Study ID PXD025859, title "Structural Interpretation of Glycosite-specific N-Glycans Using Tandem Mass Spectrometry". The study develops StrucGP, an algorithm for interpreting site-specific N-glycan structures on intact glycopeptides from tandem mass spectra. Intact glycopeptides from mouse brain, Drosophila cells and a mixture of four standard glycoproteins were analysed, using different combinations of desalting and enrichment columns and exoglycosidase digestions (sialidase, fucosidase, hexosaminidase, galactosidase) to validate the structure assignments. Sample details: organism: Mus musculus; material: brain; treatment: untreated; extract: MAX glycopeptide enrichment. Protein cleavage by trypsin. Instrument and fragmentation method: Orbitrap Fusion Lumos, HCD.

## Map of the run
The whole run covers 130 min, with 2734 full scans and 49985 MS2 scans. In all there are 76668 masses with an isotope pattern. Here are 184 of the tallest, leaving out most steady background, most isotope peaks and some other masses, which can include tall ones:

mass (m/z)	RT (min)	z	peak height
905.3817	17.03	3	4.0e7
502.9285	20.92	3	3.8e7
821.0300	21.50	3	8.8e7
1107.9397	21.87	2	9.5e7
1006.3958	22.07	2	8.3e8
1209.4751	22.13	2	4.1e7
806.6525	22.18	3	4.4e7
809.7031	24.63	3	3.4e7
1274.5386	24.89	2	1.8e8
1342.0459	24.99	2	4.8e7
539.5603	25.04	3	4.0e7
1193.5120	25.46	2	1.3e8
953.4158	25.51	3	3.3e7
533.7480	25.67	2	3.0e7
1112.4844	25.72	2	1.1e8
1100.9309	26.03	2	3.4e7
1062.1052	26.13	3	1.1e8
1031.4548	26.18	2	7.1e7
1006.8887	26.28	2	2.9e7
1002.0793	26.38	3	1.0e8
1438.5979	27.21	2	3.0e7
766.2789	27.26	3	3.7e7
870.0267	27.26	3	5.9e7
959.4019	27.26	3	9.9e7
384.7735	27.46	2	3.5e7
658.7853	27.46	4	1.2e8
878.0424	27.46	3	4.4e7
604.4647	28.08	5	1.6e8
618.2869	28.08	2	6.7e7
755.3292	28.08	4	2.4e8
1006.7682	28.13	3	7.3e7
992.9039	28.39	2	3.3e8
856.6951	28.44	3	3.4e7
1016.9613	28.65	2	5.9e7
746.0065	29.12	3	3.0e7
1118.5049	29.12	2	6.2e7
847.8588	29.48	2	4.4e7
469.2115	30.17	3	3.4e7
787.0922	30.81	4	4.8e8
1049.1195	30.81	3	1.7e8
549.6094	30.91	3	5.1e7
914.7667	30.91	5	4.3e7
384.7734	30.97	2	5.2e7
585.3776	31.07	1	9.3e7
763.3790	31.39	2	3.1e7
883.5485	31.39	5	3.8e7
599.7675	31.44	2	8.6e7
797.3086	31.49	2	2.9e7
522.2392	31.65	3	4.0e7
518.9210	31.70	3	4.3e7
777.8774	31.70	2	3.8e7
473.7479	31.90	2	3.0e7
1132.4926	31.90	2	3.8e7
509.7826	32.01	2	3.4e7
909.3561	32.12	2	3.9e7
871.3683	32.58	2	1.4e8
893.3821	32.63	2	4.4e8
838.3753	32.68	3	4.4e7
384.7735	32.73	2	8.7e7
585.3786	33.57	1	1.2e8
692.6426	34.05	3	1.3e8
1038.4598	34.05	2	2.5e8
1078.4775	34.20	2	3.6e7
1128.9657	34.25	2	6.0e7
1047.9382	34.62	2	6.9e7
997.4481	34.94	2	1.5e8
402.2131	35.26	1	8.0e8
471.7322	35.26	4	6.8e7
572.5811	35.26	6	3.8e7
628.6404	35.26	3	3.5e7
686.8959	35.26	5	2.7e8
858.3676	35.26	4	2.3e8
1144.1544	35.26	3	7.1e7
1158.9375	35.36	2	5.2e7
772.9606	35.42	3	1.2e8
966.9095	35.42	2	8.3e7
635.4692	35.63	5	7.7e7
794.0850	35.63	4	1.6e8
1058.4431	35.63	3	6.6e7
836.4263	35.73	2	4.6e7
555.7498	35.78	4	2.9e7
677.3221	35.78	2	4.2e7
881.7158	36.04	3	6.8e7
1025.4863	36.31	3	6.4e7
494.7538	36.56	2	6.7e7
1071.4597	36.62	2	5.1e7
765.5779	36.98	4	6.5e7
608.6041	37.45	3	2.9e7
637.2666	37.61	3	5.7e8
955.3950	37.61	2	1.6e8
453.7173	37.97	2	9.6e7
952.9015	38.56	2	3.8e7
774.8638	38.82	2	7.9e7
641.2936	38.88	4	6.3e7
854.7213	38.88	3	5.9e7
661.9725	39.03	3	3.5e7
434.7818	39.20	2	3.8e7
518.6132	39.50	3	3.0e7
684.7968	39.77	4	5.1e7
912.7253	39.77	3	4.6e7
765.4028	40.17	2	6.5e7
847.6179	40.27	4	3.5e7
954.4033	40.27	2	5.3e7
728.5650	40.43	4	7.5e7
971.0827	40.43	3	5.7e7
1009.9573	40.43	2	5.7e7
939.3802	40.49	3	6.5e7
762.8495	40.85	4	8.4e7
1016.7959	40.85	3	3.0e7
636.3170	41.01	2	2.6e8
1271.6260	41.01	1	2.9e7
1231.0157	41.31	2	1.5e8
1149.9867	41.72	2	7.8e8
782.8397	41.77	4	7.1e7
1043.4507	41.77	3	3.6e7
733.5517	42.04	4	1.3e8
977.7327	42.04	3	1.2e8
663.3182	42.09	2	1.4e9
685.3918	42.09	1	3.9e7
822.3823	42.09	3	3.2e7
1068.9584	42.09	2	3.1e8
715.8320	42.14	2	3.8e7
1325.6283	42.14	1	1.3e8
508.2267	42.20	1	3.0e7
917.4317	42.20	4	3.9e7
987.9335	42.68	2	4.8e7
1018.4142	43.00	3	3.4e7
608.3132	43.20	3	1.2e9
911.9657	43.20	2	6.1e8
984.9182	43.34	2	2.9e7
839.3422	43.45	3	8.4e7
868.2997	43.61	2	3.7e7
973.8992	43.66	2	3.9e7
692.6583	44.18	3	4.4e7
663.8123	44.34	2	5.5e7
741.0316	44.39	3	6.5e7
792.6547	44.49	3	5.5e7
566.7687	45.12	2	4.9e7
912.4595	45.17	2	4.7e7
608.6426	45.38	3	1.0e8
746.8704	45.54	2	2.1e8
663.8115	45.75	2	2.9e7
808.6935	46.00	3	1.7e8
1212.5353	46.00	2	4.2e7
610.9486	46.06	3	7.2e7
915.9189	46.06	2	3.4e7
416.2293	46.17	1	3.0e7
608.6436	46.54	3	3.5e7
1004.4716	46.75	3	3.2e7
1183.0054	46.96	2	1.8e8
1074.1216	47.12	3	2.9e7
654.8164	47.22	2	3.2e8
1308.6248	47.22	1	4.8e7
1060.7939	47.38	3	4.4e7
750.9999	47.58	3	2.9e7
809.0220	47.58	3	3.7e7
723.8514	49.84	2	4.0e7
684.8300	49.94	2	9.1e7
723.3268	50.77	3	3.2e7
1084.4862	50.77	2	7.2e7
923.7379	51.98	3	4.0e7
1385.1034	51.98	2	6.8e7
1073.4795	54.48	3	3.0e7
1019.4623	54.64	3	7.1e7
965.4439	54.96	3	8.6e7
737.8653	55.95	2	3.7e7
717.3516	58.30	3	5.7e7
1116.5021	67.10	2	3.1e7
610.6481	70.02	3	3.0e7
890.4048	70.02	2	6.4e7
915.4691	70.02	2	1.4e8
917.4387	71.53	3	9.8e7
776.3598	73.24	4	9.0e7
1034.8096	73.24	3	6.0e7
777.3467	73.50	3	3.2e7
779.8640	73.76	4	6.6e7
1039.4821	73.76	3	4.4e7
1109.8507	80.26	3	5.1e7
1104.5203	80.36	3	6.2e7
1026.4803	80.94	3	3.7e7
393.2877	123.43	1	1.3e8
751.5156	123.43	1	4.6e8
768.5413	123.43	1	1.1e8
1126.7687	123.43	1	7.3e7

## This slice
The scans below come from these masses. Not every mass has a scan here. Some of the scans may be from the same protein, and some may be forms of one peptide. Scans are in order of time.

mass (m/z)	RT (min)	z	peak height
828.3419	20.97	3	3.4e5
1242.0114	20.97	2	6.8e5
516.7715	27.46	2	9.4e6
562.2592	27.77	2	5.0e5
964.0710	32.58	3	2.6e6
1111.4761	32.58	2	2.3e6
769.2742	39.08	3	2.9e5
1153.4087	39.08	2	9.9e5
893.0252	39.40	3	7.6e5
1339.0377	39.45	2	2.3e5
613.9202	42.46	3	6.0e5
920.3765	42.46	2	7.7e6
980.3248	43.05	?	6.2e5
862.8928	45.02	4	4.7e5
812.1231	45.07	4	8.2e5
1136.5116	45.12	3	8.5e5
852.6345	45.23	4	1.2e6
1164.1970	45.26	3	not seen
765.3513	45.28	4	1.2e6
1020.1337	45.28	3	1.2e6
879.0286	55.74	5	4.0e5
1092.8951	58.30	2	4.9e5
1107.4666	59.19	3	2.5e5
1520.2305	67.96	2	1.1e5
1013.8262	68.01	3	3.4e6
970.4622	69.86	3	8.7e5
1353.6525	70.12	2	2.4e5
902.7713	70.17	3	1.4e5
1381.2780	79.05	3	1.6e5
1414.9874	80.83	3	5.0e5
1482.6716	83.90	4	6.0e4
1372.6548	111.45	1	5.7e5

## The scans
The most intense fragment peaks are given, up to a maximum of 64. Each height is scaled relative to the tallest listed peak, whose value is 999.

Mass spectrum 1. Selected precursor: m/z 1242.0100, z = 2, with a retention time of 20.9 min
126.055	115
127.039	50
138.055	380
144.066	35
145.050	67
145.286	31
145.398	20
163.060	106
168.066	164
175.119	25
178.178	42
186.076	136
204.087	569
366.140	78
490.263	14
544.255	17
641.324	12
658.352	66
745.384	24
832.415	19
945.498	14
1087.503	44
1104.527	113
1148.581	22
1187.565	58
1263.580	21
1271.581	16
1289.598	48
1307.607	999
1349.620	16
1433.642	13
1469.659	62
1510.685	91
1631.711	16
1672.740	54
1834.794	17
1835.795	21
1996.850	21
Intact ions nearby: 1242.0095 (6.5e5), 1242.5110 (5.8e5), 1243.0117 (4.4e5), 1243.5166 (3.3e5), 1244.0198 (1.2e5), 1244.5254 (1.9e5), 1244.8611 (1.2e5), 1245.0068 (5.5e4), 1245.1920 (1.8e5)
Possible peptides:
  TGN[Glycan:HexNAc2Hex6]SSPASVER (strong, 90%)
Source protein: Transport and Golgi organization protein 1 homolog (Mia3, Q8BI84)
Peak labels: 1307.607 (Y1), 204.087 (ox HexNAc), 138.055 (ox HexNAc fragment), 168.066 (ox HexNAc-2H2O), 186.076 (ox HexNAc-H2O), 1104.527 (Y0), 1510.685 (Y2), 366.140 (ox HexHexNAc), 658.352 (y6), 1672.740 (Y3), 144.066 (ox HexNAc fragment), 175.119 (y1), 745.384 (y7), 1996.850 (Y5), 1835.795 (Y4 iso1), 832.415 (y8), 1834.794 (Y4), 490.263 (y4), 641.324 (y6-NH3)

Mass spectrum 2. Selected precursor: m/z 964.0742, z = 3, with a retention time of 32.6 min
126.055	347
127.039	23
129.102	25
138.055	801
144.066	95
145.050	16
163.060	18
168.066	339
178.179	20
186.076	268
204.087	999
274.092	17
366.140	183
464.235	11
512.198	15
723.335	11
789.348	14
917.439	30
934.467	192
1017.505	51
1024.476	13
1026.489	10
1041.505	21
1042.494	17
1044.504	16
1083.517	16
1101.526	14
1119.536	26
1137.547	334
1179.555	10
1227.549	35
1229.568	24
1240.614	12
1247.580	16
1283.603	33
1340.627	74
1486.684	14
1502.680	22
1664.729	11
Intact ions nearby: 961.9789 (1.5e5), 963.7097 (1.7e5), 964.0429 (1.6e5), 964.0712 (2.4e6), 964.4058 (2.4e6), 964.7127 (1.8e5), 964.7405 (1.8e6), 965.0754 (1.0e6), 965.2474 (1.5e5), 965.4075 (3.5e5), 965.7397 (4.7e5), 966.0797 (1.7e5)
Possible peptides: no peptide assigned

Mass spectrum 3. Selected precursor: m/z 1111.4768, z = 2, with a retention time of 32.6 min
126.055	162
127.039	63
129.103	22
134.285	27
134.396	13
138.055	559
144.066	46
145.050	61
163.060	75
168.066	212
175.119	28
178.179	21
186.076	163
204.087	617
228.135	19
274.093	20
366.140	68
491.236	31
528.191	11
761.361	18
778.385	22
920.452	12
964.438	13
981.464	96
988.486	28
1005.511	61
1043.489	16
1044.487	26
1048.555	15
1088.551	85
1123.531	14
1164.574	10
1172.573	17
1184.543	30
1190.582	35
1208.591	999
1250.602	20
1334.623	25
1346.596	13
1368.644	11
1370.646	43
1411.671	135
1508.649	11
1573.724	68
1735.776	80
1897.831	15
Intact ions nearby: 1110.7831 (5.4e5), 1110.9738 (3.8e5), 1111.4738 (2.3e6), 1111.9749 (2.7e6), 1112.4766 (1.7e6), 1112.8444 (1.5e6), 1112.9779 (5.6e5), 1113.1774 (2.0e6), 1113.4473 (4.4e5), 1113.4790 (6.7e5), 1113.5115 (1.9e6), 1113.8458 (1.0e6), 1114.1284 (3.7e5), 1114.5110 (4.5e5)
Possible peptides:
  LNPGN[Glycan:HexNAc2Hex5]YTAR (strong, 90%)
Source protein: Insulin-like growth factor 1 receptor (Igf1r, Q60751)
Peak labels: 1208.591 (Y1), 204.087 (ox HexNAc), 138.055 (ox HexNAc fragment), 168.066 (ox HexNAc-2H2O), 186.076 (ox HexNAc-H2O), 1411.671 (Y2), 1735.776 (Y4), 1573.724 (Y3), 366.140 (ox HexHexNAc), 1005.511 (Y0), 144.066 (ox HexNAc fragment), 175.119 (y1), 778.385 (y7), 228.135 (b2), 761.361 (y7-NH3), 1897.831 (Y5), 528.191 (ox Hex2HexNAc)

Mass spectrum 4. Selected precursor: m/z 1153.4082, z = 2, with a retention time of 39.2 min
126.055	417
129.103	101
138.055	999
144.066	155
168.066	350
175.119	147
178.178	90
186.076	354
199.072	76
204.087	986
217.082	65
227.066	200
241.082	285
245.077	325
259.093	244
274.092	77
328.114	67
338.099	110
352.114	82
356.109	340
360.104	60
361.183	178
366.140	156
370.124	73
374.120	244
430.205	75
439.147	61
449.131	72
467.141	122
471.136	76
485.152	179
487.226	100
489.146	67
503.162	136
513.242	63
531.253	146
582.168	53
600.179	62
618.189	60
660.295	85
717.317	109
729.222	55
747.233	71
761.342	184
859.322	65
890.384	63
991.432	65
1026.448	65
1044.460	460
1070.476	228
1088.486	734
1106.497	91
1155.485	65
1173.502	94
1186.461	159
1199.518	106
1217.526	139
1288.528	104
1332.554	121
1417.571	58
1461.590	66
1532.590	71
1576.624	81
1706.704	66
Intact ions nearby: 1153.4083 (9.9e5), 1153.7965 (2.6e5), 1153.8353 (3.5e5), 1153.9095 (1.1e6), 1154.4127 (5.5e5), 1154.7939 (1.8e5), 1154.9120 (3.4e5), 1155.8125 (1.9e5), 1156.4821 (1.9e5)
Possible peptides:
  EDEEEDEDEPTETETS[Phospho]GER (strong, 95%)
Source protein: Proline-rich AKT1 substrate 1 (Akt1s1, Q9D1F4)
Peak labels: 1088.486 (y10-H3PO4), 356.109 (b3-H2O), 245.077 (b2), 374.120 (b3), 227.066 (b2-H2O), 761.342 (y7-H3PO4), 485.152 (b4-H2O), 361.183 (y3), 1186.461 (y10), 175.119 (y1), 531.253 (y5-H3PO4), 1217.526 (y11-H3PO4), 503.162 (b4), 1332.554 (y12-H3PO4), 660.295 (y6-H3PO4), 1576.624 (y14-H3PO4), 430.205 (y4-H3PO4), 747.233 (b6), 489.146 (internal-EDED), 1461.590 (y13-H3PO4), 859.322 (y7), 217.082 (a2), 991.432 (y9-H3PO4), 890.384 (y8-H3PO4), 360.104 (internal-DED), 729.222 (b6-H2O)

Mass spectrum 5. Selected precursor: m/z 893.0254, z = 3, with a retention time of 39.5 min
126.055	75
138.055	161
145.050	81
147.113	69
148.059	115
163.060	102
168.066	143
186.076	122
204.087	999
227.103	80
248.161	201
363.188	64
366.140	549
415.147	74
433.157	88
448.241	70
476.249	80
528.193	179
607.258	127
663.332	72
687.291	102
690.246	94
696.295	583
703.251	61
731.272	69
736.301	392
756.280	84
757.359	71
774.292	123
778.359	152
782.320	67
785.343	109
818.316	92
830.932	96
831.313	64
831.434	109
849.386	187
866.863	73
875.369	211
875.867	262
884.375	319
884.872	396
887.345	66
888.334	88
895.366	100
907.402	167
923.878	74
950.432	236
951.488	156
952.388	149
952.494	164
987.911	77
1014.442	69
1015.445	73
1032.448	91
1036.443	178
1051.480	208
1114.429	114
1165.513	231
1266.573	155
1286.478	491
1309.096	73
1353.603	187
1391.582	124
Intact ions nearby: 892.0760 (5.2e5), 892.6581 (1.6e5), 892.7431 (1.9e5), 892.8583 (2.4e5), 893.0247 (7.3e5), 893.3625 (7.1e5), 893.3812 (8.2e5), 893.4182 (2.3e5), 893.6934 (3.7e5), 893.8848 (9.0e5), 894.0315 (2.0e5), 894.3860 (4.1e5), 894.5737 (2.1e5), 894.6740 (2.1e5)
Possible peptides:
  GSGAGEDEAGGPEGDPEEEEDSQAETK (very strong, 99%)
Source protein: Transforming acidic coiled-coil-containing protein 1 (Tacc1, Q6Y685)
Peak labels: 696.295 (y12++), 1286.478 (b15), 248.161 (y2), 1036.443 (y9), 907.402 (y8), 778.359 (y7), 952.388 (y18++), 1391.582 (y12), 774.292 (b9), 1114.429 (b13), 687.291 (y12-H2O++), 895.366 (y16++), 888.334 (b11), 756.280 (b9-H2O), 987.911 (y19++), 923.878 (y17++), 663.332 (y6), 448.241 (y4), 147.113 (y1), 782.320 (y14++), 887.345 (precursor-NH3+++), 831.313 (b10), 703.251 (b8)
Likely co-fragmented peptide: ESSESTNTTIEDEDTK (2+), giving 363.188 (y3), 433.157 (b4), 607.258 (y5), 736.301 (y6), 849.386 (y7), 950.432 (y8), 1051.480 (y9), 1266.573 (y11), 1353.603 (y12)

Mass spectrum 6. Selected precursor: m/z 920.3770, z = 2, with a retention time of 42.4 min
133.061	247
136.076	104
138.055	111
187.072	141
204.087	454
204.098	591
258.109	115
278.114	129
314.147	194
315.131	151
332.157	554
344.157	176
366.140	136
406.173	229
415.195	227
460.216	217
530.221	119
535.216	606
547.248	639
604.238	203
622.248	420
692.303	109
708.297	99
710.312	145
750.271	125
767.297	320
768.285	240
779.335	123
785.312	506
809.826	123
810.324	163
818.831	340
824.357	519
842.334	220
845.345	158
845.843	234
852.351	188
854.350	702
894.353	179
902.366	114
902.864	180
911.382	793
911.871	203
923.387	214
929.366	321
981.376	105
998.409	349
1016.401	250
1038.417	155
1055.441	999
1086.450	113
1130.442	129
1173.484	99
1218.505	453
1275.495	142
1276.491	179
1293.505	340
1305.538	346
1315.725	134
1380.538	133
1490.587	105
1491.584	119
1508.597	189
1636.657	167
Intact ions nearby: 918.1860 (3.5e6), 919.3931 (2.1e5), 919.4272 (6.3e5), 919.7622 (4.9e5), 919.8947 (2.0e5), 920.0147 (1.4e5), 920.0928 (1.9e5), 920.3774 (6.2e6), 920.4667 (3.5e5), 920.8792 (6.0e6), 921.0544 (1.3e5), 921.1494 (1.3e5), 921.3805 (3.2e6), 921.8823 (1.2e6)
Possible peptides:
  YNQESYGSSGGYSQQAN (very strong, 99%)
Source protein: Synaptoporin (Synpr, Q8BGN8)
Peak labels: 1055.441 (y11), 911.382 (y9), 547.248 (y5), 535.216 (b4), 204.098 (y2), 332.157 (y3), 824.357 (y8), 785.312 (b6), 1218.505 (y12), 622.248 (b5), 1305.538 (y13), 1293.505 (b12), 929.366 (b8), 767.297 (b6-H2O), 1016.401 (b9), 133.061 (y1), 768.285 (b6-NH3), 406.173 (b3), 415.195 (internal-SQQA), 842.334 (b7), 460.216 (y4), 604.238 (b5-H2O), 911.871 (precursor-NH3++), 314.147 (y3-H2O), 1508.597 (b14), 894.353 (y9-NH3), 1276.491 (b12-H2O iso1), 344.157 (internal-SQQ), 1636.657 (b15), 1038.417 (y11-NH3), 315.131 (y3-NH3), 710.312 (y6), 1275.495 (b12-H2O), 187.072 (y2-NH3), 1380.538 (b13), 1130.442 (b11), 278.114 (b2), 530.221 (y5-NH3), 1491.584 (b14-H2O iso1), 258.109 (internal-QE), 692.303 (y6-H2O), 1490.587 (b14-H2O), 136.076 (imm Y)

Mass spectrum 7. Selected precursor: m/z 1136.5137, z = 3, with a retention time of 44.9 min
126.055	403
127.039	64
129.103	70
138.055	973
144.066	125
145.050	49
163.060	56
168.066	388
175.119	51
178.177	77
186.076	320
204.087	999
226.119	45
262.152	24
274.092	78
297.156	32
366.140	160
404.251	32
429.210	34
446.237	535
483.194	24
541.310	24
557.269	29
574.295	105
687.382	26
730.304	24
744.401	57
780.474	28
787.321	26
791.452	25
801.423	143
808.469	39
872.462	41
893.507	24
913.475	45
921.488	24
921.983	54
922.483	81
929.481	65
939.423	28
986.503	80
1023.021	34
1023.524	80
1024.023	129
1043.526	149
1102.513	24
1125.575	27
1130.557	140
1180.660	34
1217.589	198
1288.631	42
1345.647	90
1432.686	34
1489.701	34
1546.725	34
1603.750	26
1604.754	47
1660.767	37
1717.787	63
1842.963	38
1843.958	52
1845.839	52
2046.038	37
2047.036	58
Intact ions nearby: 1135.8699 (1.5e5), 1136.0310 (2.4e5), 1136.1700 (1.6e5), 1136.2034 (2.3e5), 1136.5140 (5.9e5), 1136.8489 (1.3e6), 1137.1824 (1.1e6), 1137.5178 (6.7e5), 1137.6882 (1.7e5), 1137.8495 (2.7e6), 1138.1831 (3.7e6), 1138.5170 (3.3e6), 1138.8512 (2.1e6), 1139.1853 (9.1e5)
Possible peptides: unidentified

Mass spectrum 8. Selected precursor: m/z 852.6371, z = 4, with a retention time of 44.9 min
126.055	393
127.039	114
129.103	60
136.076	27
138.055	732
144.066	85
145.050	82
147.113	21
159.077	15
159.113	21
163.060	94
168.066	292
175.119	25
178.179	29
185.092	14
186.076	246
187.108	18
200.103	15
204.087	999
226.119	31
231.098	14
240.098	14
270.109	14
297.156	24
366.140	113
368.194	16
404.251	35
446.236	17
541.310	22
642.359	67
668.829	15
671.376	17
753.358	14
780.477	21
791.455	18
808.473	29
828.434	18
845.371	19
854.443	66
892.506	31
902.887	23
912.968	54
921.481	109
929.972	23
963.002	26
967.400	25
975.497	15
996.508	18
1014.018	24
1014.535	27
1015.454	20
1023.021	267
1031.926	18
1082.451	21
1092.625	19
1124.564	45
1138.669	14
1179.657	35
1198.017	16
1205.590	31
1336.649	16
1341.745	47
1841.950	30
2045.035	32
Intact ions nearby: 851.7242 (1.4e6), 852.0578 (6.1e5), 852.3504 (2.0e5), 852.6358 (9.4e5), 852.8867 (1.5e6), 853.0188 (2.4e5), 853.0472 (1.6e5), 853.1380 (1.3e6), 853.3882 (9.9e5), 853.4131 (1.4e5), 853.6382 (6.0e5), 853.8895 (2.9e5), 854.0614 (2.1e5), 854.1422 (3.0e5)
Possible peptides:
  SVAQNYSSITHLHSIGK, glycosylated (about 1566 Da of glycan, composition uncertain) (strong, 90%)
Source protein: Carboxypeptidase M (Cpm, Q80V42)
Peak labels: 204.087 (ox HexNAc), 138.055 (ox HexNAc fragment), 168.066 (ox HexNAc-2H2O), 1023.021 (Y1++), 186.076 (ox HexNAc-H2O), 366.140 (ox HexHexNAc), 921.481 (Y0++), 144.066 (ox HexNAc fragment), 129.103 (y1-H2O), 1124.564 (Y2++), 1179.657 (y11), 404.251 (y4), 2045.035 (Y1), 892.506 (y8), 1205.590 (Y3++), 1841.950 (Y0), 136.076 (imm Y), 541.310 (y5), 159.113 (y3++), 147.113 (y1), 1092.625 (y10), 791.455 (y7), 828.434 (y15++), 187.108 (b2), 368.194 (b4-H2O), 200.103 (internal-AQ)

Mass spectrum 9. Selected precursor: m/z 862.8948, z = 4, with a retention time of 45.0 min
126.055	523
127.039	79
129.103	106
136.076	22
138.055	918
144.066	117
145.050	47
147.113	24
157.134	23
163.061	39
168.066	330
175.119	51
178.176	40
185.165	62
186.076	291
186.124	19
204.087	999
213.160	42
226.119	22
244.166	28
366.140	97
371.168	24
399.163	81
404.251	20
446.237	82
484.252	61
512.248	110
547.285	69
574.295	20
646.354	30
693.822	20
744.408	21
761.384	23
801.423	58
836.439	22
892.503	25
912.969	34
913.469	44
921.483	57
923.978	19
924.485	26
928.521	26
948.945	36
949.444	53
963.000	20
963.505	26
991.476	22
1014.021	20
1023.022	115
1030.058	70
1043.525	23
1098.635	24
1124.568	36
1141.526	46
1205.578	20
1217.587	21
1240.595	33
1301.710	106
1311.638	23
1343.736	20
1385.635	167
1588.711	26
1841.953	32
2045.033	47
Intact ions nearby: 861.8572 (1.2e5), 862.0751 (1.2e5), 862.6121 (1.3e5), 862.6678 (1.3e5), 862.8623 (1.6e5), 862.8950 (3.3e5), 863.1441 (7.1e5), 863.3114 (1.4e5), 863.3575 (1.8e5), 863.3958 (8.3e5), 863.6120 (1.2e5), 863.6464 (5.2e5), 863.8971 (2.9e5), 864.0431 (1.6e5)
Possible peptides: no reliable match

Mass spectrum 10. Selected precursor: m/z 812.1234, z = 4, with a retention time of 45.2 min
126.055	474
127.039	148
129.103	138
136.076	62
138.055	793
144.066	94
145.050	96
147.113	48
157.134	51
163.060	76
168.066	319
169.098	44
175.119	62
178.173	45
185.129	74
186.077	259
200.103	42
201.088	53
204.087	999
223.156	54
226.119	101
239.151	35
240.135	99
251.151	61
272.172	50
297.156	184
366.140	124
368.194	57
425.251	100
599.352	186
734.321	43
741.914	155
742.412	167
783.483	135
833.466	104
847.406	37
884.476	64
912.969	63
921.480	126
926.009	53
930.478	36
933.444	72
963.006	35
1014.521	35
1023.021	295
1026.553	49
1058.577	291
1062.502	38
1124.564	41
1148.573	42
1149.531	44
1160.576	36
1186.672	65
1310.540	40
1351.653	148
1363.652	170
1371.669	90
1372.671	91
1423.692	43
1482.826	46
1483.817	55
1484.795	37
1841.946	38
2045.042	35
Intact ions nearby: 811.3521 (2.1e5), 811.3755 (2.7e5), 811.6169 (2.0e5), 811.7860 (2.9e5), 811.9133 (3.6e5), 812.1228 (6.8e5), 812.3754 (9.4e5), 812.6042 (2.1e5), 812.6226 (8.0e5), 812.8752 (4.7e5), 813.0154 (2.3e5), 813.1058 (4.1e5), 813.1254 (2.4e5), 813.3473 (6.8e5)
Possible peptides: unidentified

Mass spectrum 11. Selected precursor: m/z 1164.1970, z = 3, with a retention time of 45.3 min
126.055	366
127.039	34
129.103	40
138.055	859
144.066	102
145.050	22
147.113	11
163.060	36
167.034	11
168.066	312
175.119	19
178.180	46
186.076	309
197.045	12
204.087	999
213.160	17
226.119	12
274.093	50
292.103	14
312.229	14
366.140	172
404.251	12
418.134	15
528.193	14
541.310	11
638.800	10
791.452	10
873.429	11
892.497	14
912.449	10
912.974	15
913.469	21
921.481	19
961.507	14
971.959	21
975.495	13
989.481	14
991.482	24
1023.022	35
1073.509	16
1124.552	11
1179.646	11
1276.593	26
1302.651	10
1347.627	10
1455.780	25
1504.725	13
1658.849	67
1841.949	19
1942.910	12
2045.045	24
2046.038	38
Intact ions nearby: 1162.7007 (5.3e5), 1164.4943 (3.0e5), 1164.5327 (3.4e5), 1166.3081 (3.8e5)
Possible peptides:
  SVAQNYSSITHLHSIGK carrying about 1648 Da of N-glycan of unsettled composition, taking the precursor as the M+1 isotope peak (strong, 90%)
Source protein: Carboxypeptidase M (Cpm, Q80V42)
Peak labels: 204.087 (ox HexNAc), 138.055 (ox HexNAc fragment), 168.066 (ox HexNAc-2H2O), 186.076 (ox HexNAc-H2O), 366.140 (ox HexHexNAc), 144.066 (ox HexNAc fragment), 129.103 (y1-H2O), 2046.038 (Y1 iso1), 1023.022 (Y1++), 2045.045 (Y1), 1841.949 (Y0), 921.481 (Y0++), 892.497 (y8), 528.193 (ox Hex2HexNAc), 404.251 (y4), 1124.552 (Y2++), 541.310 (y5), 1179.646 (y11), 147.113 (y1), 791.452 (y7)

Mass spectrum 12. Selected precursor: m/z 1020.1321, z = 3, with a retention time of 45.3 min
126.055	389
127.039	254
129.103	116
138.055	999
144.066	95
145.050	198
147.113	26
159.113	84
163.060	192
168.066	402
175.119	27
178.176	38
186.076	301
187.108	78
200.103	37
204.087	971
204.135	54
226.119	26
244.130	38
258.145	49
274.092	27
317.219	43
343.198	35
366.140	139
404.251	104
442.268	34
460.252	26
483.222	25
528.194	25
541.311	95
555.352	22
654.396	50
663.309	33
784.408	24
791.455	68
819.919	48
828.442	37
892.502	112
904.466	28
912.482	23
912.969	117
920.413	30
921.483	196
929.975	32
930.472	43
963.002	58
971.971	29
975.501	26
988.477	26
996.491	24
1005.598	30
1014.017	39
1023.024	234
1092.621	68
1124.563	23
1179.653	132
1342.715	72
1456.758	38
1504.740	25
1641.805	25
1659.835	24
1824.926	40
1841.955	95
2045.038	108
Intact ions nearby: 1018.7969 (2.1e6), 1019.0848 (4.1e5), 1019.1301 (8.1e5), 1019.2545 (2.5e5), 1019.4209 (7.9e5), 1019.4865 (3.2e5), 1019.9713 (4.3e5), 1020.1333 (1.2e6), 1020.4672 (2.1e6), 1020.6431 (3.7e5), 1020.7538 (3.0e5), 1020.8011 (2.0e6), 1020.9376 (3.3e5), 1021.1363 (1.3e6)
Possible peptides:
  SVAQN[Glycan:HexNAc2Hex5]YSSITHLHSIGK (strong, 90%)
Source protein: Carboxypeptidase M (Cpm, Q80V42)
Peak labels: 138.055 (ox HexNAc fragment), 204.087 (ox HexNAc), 168.066 (ox HexNAc-2H2O), 186.076 (ox HexNAc-H2O), 1023.024 (Y1++), 921.483 (Y0++), 366.140 (ox HexHexNAc), 1179.653 (y11), 129.103 (y1-H2O), 892.502 (y8), 2045.038 (Y1), 404.251 (y4), 144.066 (ox HexNAc fragment), 1841.955 (Y0), 541.311 (y5), 159.113 (y3++), 187.108 (b2), 1342.715 (y12), 791.455 (y7), 1092.621 (y10), 204.135 (y2), 654.396 (y6), 258.145 (b3), 819.919 (b15++), 317.219 (y3), 1456.758 (y13), 200.103 (internal-AQ), 663.309 (b6), 147.113 (y1), 528.194 (ox Hex2HexNAc), 483.222 (b5-NH3), 1124.563 (Y2++)

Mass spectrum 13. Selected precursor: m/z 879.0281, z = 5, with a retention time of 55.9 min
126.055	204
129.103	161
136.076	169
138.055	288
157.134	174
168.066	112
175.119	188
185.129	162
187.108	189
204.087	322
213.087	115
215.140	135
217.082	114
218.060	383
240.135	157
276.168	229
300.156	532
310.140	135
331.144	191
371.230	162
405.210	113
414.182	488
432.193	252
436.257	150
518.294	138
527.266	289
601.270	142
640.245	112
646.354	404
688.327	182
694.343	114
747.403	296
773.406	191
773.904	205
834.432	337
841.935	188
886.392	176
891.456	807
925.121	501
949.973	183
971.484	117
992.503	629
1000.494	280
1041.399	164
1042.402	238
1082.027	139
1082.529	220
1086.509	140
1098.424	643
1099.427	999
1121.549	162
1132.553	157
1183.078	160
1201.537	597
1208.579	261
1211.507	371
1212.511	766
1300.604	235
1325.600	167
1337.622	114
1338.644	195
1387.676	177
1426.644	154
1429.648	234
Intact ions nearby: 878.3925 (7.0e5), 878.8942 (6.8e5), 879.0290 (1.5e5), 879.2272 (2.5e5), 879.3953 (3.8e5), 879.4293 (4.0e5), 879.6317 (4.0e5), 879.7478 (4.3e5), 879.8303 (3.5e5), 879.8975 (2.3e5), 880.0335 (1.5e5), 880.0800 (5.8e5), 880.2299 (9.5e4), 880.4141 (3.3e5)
Possible peptides:
  LADVMAQTHIENHSAPPDVTTYTSEHSIQVERPQGSTTSR (strong, 90%)
Source protein: Disco interacting protein 2 homolog C (Dip2c, E9PWR4)
Peak labels: 300.156 (b3), 925.121 (y25+++), 1000.494 (y18++), 1082.529 (y19++ iso1), 773.904 (y14++ iso1), 1338.644 (y24++), 773.406 (y14++), 175.119 (y1), 841.935 (y15++), 949.973 (y17++), 157.134 (a2), 136.076 (imm Y), 185.129 (b2), 1183.078 (y21++), 1132.553 (y20++), 1082.027 (y19++)

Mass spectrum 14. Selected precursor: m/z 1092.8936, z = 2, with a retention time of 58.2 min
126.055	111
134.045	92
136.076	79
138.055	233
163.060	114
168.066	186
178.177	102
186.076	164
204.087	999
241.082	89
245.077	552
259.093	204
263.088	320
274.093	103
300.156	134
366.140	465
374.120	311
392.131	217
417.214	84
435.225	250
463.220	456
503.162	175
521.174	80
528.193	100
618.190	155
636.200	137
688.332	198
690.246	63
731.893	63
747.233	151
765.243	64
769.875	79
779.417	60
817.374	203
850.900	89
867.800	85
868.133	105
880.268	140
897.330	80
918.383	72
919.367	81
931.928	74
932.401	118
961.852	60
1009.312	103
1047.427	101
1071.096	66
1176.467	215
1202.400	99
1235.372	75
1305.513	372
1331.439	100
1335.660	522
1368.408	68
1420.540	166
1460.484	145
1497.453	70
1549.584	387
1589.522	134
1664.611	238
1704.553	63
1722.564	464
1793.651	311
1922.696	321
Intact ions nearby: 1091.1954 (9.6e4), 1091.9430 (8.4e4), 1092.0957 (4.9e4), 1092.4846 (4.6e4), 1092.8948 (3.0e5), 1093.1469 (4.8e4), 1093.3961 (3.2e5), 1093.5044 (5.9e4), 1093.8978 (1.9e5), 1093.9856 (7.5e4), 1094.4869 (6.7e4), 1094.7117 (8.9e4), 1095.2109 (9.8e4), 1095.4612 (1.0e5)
Possible peptides:
  ELGYPQEDDEEDEDEEED (strong, 90%)
  LEGYPQEDDEEDEDEEED (very weak, 5%)
Source protein: Protein phosphatase 1 regulatory subunit 1B (Ppp1r1b, Q60829)
Peak labels (first sequence): 245.077 (y2-H2O), 1722.564 (y14), 463.220 (b4), 1549.584 (b13), 1305.513 (b11), 1922.696 (b16), 263.088 (y2), 374.120 (y3-H2O), 1793.651 (b15), 435.225 (a4), 1664.611 (b14), 392.131 (y3), 1176.467 (b10), 259.093 (internal-EE), 817.374 (b7), 688.332 (b6), 503.162 (y4-H2O), 1420.540 (b12), 618.190 (y5-H2O), 747.233 (y6-H2O), 880.268 (y7), 636.200 (y5), 300.156 (b3), 932.401 (b8), 1009.312 (y8), 1047.427 (b9), 134.045 (y1), 241.082 (internal-EE-H2O), 521.174 (y4), 136.076 (imm Y), 1235.372 (y10-H2O), 1497.453 (y12), 1368.408 (y11), 765.243 (y6), 1704.553 (y14-H2O)

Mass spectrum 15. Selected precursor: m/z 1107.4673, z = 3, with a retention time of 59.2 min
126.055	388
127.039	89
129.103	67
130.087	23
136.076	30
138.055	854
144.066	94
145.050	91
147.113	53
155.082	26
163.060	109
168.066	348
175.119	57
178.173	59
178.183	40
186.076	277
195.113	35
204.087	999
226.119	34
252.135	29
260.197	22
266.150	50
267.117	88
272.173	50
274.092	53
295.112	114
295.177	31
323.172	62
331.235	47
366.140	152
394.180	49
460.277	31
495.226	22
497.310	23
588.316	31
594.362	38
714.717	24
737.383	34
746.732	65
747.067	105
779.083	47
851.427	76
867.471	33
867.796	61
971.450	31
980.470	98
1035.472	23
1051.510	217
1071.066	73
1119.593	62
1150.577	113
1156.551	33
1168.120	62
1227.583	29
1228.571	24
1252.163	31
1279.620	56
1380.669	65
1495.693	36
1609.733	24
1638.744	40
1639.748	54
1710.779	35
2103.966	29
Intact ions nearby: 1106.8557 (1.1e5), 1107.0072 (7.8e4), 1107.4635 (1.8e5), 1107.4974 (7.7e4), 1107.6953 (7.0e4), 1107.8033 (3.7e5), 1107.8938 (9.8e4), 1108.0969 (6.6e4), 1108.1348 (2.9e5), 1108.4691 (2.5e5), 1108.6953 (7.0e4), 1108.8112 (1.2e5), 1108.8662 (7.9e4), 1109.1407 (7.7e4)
Possible peptides: no reliable match

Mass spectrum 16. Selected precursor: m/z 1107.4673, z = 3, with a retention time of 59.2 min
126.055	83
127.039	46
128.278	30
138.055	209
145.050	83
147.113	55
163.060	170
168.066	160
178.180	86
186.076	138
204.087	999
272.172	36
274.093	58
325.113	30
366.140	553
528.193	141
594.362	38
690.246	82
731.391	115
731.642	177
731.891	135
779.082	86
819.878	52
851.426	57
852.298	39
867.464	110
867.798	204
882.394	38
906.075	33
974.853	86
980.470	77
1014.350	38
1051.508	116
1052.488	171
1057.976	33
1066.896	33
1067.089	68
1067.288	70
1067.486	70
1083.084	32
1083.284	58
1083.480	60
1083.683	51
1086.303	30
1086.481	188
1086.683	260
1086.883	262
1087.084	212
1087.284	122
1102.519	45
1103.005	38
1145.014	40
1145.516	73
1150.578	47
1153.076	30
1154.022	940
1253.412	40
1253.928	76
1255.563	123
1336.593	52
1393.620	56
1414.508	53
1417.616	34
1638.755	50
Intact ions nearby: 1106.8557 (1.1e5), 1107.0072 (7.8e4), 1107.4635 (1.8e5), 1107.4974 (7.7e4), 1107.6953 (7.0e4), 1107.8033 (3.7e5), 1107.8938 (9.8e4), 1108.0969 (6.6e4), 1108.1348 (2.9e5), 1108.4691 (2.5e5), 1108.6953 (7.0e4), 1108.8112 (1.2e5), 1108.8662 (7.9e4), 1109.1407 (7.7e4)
Possible peptides: unidentified

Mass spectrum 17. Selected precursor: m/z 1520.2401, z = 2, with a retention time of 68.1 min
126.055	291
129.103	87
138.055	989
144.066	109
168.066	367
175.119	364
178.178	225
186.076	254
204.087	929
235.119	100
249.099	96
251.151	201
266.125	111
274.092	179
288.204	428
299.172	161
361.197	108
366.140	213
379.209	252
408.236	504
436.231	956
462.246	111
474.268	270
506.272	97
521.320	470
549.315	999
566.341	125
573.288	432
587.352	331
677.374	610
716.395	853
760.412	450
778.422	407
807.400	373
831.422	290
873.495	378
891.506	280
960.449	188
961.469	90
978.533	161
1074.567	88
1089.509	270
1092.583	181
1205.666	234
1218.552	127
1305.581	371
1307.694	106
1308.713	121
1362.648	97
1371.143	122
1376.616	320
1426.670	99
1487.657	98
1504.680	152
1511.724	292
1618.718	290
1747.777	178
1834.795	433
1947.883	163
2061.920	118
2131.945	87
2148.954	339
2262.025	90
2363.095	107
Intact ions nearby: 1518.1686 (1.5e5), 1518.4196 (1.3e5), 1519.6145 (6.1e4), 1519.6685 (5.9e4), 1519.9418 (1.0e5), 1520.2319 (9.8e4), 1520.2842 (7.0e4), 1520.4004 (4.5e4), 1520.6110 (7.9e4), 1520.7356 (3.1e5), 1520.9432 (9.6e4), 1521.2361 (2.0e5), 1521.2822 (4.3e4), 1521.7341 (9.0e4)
Possible peptides:
  AVQHLQTISNLSENQASEEEDELGELR (very strong, 99%)
Source protein: Protein phosphatase 1 regulatory subunit 1B (Ppp1r1b, Q60829)
Peak labels: 549.315 (b5), 436.231 (b4), 716.395 (y6), 677.374 (b6), 408.236 (a4), 521.320 (a5), 760.412 (b7-H2O), 1834.795 (y16), 288.204 (y2), 778.422 (b7), 873.495 (b8-H2O), 1305.581 (y11), 175.119 (y1), 2148.954 (y19), 587.352 (y5), 1376.616 (y12), 1511.724 (precursor-NH3++), 831.422 (y7), 1618.718 (y14), 891.506 (b8), 474.268 (y4), 1089.509 (y9), 379.209 (internal-QHL), 1205.666 (b11), 251.151 (internal-HL), 1092.583 (b10), 1747.777 (y15), 1947.883 (y17), 299.172 (b3), 978.533 (b9), 1504.680 (y13), 1218.552 (y10), 1371.143 (y24++), 2061.920 (y18), 266.125 (internal-QH), 2363.095 (y21), 1426.670 (y25-NH3++), 1487.657 (y13-NH3), 1362.648 (y24-NH3++), 2262.025 (y20), 1074.567 (b10-H2O), 2131.945 (y19-NH3)

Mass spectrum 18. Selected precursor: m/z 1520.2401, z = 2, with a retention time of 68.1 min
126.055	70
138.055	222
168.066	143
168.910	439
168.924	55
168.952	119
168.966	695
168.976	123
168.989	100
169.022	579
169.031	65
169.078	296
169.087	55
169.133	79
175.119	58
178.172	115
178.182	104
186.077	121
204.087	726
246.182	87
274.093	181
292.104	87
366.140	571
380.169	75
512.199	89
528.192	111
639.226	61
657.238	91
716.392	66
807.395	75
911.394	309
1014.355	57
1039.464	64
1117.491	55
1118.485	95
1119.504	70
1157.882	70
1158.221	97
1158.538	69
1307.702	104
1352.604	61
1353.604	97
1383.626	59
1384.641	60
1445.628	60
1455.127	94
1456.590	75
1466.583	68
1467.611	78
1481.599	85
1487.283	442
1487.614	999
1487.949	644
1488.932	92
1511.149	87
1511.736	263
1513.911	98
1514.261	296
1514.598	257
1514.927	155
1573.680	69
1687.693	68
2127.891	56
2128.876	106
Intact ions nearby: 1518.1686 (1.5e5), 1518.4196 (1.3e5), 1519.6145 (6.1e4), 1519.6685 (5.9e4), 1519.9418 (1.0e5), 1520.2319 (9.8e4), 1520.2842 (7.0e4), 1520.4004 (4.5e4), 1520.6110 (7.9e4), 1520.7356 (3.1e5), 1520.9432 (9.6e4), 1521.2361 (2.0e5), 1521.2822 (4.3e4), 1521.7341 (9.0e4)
Possible peptides:
  AVQHLQTISNLSENQASEEEDELGELR (weak, 60%)
  AEIRPQEGRGGAGVSKAEIC[Carbamidomethyl]PWEGQGGSR (very weak, 10%)
  another sequence or form (very weak, 30%)
Source protein: Protein phosphatase 1 regulatory subunit 1B (Ppp1r1b, Q60829), if the peptide is right
Peak labels (first sequence): 1511.736 (precursor-NH3++), 716.392 (y6), 175.119 (y1)

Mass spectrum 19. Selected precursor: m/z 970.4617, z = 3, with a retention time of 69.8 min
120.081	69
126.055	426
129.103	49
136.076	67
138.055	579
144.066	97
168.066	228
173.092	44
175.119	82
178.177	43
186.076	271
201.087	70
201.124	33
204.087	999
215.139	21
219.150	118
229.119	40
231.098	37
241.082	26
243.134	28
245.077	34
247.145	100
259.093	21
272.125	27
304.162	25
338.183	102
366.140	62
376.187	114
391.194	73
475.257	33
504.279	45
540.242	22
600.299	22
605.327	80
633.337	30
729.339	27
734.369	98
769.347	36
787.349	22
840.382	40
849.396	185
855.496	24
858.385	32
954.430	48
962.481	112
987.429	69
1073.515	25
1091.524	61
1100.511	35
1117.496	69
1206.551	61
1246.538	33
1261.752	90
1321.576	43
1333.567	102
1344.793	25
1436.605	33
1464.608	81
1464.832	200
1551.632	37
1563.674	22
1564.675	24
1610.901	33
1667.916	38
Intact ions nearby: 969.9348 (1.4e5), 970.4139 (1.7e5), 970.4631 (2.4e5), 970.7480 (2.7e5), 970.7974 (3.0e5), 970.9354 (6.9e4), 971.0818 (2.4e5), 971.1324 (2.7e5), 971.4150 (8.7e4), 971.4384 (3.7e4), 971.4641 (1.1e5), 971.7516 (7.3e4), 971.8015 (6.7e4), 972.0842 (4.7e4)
Possible peptides: not identified

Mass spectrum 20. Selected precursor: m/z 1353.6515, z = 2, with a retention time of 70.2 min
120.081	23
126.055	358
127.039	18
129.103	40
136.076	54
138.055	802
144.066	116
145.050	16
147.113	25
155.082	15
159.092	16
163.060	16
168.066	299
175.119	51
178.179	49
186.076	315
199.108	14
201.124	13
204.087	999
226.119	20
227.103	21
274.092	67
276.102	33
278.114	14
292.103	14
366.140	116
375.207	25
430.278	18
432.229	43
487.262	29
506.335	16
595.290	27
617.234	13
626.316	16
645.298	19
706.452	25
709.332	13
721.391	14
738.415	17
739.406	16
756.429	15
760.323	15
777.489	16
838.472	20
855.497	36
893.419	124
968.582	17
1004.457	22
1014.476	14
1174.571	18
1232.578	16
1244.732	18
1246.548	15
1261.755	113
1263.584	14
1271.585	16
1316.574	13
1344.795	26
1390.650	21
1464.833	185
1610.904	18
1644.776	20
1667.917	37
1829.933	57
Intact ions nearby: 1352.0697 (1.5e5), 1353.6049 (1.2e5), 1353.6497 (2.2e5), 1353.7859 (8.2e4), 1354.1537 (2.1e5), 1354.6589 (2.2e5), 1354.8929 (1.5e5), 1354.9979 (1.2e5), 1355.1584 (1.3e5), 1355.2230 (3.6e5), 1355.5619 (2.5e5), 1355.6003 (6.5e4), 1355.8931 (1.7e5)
Possible peptides:
  LGVTNASLVLFK plus an N-glycan near 1445 Da; its composition is open (strong, 90%)
Source protein: Limbic system-associated membrane protein (Lsamp, F6SB80)
Peak labels: 204.087 (ox HexNAc), 138.055 (ox HexNAc fragment), 186.076 (ox HexNAc-H2O), 168.066 (ox HexNAc-2H2O), 1464.833 (Y1), 366.140 (ox HexHexNAc), 144.066 (ox HexNAc fragment), 1261.755 (Y0), 129.103 (y1-H2O), 1667.917 (Y2), 855.497 (b9), 706.452 (y6), 147.113 (y1), 120.081 (imm F), 838.472 (b9-NH3), 1610.904 (Y1+Fuc), 738.415 (b8-H2O), 968.582 (b10), 626.316 (b7-NH3), 777.489 (y7), 739.406 (b8-NH3), 506.335 (y4), 756.429 (b8), 201.124 (internal-VT)

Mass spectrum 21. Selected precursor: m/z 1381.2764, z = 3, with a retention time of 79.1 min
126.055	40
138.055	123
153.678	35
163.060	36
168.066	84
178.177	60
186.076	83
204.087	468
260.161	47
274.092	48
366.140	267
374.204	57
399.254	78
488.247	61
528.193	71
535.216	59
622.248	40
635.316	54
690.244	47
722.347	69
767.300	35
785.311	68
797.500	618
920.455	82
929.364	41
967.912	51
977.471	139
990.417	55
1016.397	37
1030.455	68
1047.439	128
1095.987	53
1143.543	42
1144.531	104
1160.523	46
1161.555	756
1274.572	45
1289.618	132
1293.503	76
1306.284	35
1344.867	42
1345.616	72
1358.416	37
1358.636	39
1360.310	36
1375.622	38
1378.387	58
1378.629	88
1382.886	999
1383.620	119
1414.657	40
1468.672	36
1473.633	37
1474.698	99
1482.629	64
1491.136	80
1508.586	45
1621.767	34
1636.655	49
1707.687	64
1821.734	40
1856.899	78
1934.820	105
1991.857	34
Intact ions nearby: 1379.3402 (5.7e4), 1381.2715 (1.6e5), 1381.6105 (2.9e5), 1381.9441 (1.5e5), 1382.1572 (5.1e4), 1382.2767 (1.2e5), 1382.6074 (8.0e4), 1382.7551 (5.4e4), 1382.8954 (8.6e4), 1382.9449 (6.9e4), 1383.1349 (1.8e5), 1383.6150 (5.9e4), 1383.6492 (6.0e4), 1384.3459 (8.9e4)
Against scan 6, the neutral mass is about 2302.07 Da heavier. Shared peaks include that scan's b4, b5, b6, b8, b9, b12, b14 and b15.
Possible peptides:
  YNQESYGSSGGYSQQANLGPTSDEFGQQPSGPTSFNNQI (very strong, 99%)
Source protein: Synaptoporin (Synpr, Q8BGN8)
Peak labels: 1161.555 (y11), 977.471 (y9), 1289.618 (y12), 1934.820 (b18), 1144.531 (y11-NH3), 1474.698 (y14), 920.455 (y8), 1293.503 (b12), 722.347 (y6), 785.311 (b6), 1707.687 (b16), 488.247 (y4), 535.216 (b4), 374.204 (y3), 635.316 (y5), 1636.655 (b15), 260.161 (y2), 1508.586 (b14), 1143.543 (y11-H2O), 929.364 (b8), 622.248 (b5), 1821.734 (b17), 1016.397 (b9), 767.300 (b6-H2O), 1621.767 (y15), 1991.857 (b19)

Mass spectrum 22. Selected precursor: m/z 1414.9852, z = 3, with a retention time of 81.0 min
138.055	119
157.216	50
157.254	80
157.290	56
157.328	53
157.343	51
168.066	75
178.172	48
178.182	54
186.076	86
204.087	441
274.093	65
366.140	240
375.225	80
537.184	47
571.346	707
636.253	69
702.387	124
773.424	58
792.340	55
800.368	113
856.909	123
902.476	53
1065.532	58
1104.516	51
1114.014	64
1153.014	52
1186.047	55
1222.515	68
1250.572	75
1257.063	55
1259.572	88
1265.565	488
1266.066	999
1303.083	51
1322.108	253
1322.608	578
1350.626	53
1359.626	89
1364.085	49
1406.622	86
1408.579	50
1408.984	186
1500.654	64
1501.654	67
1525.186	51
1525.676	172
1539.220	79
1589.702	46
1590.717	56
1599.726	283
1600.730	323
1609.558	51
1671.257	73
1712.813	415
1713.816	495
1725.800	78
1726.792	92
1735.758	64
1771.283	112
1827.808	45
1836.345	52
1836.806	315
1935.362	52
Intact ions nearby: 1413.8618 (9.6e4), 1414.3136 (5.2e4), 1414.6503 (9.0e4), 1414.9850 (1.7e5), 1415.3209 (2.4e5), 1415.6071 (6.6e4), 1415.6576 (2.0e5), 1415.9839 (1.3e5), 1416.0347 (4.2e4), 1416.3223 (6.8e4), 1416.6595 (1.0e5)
Possible peptides: no reliable match

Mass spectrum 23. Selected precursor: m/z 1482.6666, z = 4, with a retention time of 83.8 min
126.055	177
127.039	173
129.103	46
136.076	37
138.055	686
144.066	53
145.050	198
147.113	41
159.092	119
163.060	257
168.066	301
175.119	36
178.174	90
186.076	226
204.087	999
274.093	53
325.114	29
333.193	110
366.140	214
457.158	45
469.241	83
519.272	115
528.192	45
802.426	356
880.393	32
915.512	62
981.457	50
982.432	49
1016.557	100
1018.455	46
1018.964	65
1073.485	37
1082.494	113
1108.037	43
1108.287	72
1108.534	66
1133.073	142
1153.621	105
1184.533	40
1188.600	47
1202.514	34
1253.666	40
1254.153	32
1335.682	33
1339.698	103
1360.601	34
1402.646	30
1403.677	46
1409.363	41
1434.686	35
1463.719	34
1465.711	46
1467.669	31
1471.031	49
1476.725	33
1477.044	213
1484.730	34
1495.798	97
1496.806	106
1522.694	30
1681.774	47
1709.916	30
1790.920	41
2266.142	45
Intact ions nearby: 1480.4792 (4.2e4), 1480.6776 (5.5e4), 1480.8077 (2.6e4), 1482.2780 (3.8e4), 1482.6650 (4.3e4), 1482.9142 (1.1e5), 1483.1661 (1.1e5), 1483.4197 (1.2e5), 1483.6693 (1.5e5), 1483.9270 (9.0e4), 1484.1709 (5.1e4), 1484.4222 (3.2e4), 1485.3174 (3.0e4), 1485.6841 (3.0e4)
Possible peptides: unidentified

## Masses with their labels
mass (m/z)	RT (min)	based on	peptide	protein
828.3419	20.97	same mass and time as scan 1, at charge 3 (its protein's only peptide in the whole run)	TGN[Glycan:HexNAc2Hex6]SSPASVER	Mia3 (rests on one peptide)
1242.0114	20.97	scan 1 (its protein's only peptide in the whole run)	TGN[Glycan:HexNAc2Hex6]SSPASVER	Mia3 (rests on one peptide)
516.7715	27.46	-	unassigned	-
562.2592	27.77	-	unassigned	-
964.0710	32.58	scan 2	unassigned	-
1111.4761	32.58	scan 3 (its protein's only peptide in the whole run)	LNPGN[Glycan:HexNAc2Hex5]YTAR	Igf1r (rests on one peptide)
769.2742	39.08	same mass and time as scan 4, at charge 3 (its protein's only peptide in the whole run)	EDEEEDEDEPTETETS[Phospho]GER	Akt1s1 (rests on one peptide)
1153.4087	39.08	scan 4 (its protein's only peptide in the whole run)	EDEEEDEDEPTETETS[Phospho]GER	Akt1s1 (rests on one peptide)
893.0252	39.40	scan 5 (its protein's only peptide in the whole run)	GSGAGEDEAGGPEGDPEEEEDSQAETK	Tacc1 (rests on one peptide)
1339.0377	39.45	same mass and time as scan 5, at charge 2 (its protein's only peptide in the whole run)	GSGAGEDEAGGPEGDPEEEEDSQAETK	Tacc1 (rests on one peptide)
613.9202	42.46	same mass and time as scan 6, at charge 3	YNQESYGSSGGYSQQAN	Synpr
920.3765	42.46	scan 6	YNQESYGSSGGYSQQAN	Synpr
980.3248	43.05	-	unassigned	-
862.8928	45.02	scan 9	unassigned	-
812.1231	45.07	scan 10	unassigned	-
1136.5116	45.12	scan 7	unassigned	-
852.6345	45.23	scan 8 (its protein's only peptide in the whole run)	SVAQNYSSITHLHSIGK carrying about 1566 Da of N-glycan of unsettled composition	Cpm (rests on one peptide)
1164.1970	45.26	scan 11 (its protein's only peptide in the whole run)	SVAQNYSSITHLHSIGK, glycosylated (about 1648 Da of glycan, composition uncertain), taking the precursor as the M+1 isotope peak	Cpm (rests on one peptide)
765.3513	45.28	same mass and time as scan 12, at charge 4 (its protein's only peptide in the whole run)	SVAQN[Glycan:HexNAc2Hex5]YSSITHLHSIGK	Cpm (rests on one peptide)
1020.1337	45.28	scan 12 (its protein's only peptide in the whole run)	SVAQN[Glycan:HexNAc2Hex5]YSSITHLHSIGK	Cpm (rests on one peptide)
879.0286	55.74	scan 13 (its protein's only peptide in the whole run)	LADVMAQTHIENHSAPPDVTTYTSEHSIQVERPQGSTTSR	Dip2c (rests on one peptide)
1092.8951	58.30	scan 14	ELGYPQEDDEEDEDEEED	Ppp1r1b
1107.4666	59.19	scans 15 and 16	unassigned	-
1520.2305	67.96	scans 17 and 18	AVQHLQTISNLSENQASEEEDELGELR	Ppp1r1b
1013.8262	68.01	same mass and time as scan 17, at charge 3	AVQHLQTISNLSENQASEEEDELGELR	Ppp1r1b
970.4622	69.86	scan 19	unassigned	-
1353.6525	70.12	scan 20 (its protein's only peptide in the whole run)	LGVTNASLVLFK with an N-glycan of about 1445 Da, composition not settled	Lsamp (rests on one peptide)
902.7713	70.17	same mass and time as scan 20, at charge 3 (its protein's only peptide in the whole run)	LGVTNASLVLFK with an N-glycan of about 1445 Da, composition not settled	Lsamp (rests on one peptide)
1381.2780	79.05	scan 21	YNQESYGSSGGYSQQANLGPTSDEFGQQPSGPTSFNNQI	Synpr
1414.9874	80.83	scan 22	unassigned	-
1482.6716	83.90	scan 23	unassigned	-
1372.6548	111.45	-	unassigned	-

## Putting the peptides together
- Scans 6 and 21: 2 peptides of Synaptoporin (Synpr, Q8BGN8). These scans cover residues 227-265 of its 265 residues.
- Scans 14 and 17: 2 peptides of Protein phosphatase 1 regulatory subunit 1B (Ppp1r1b, Q60829). These scans cover residues 81-125 of its 194 residues. Scan 18 may belong here too.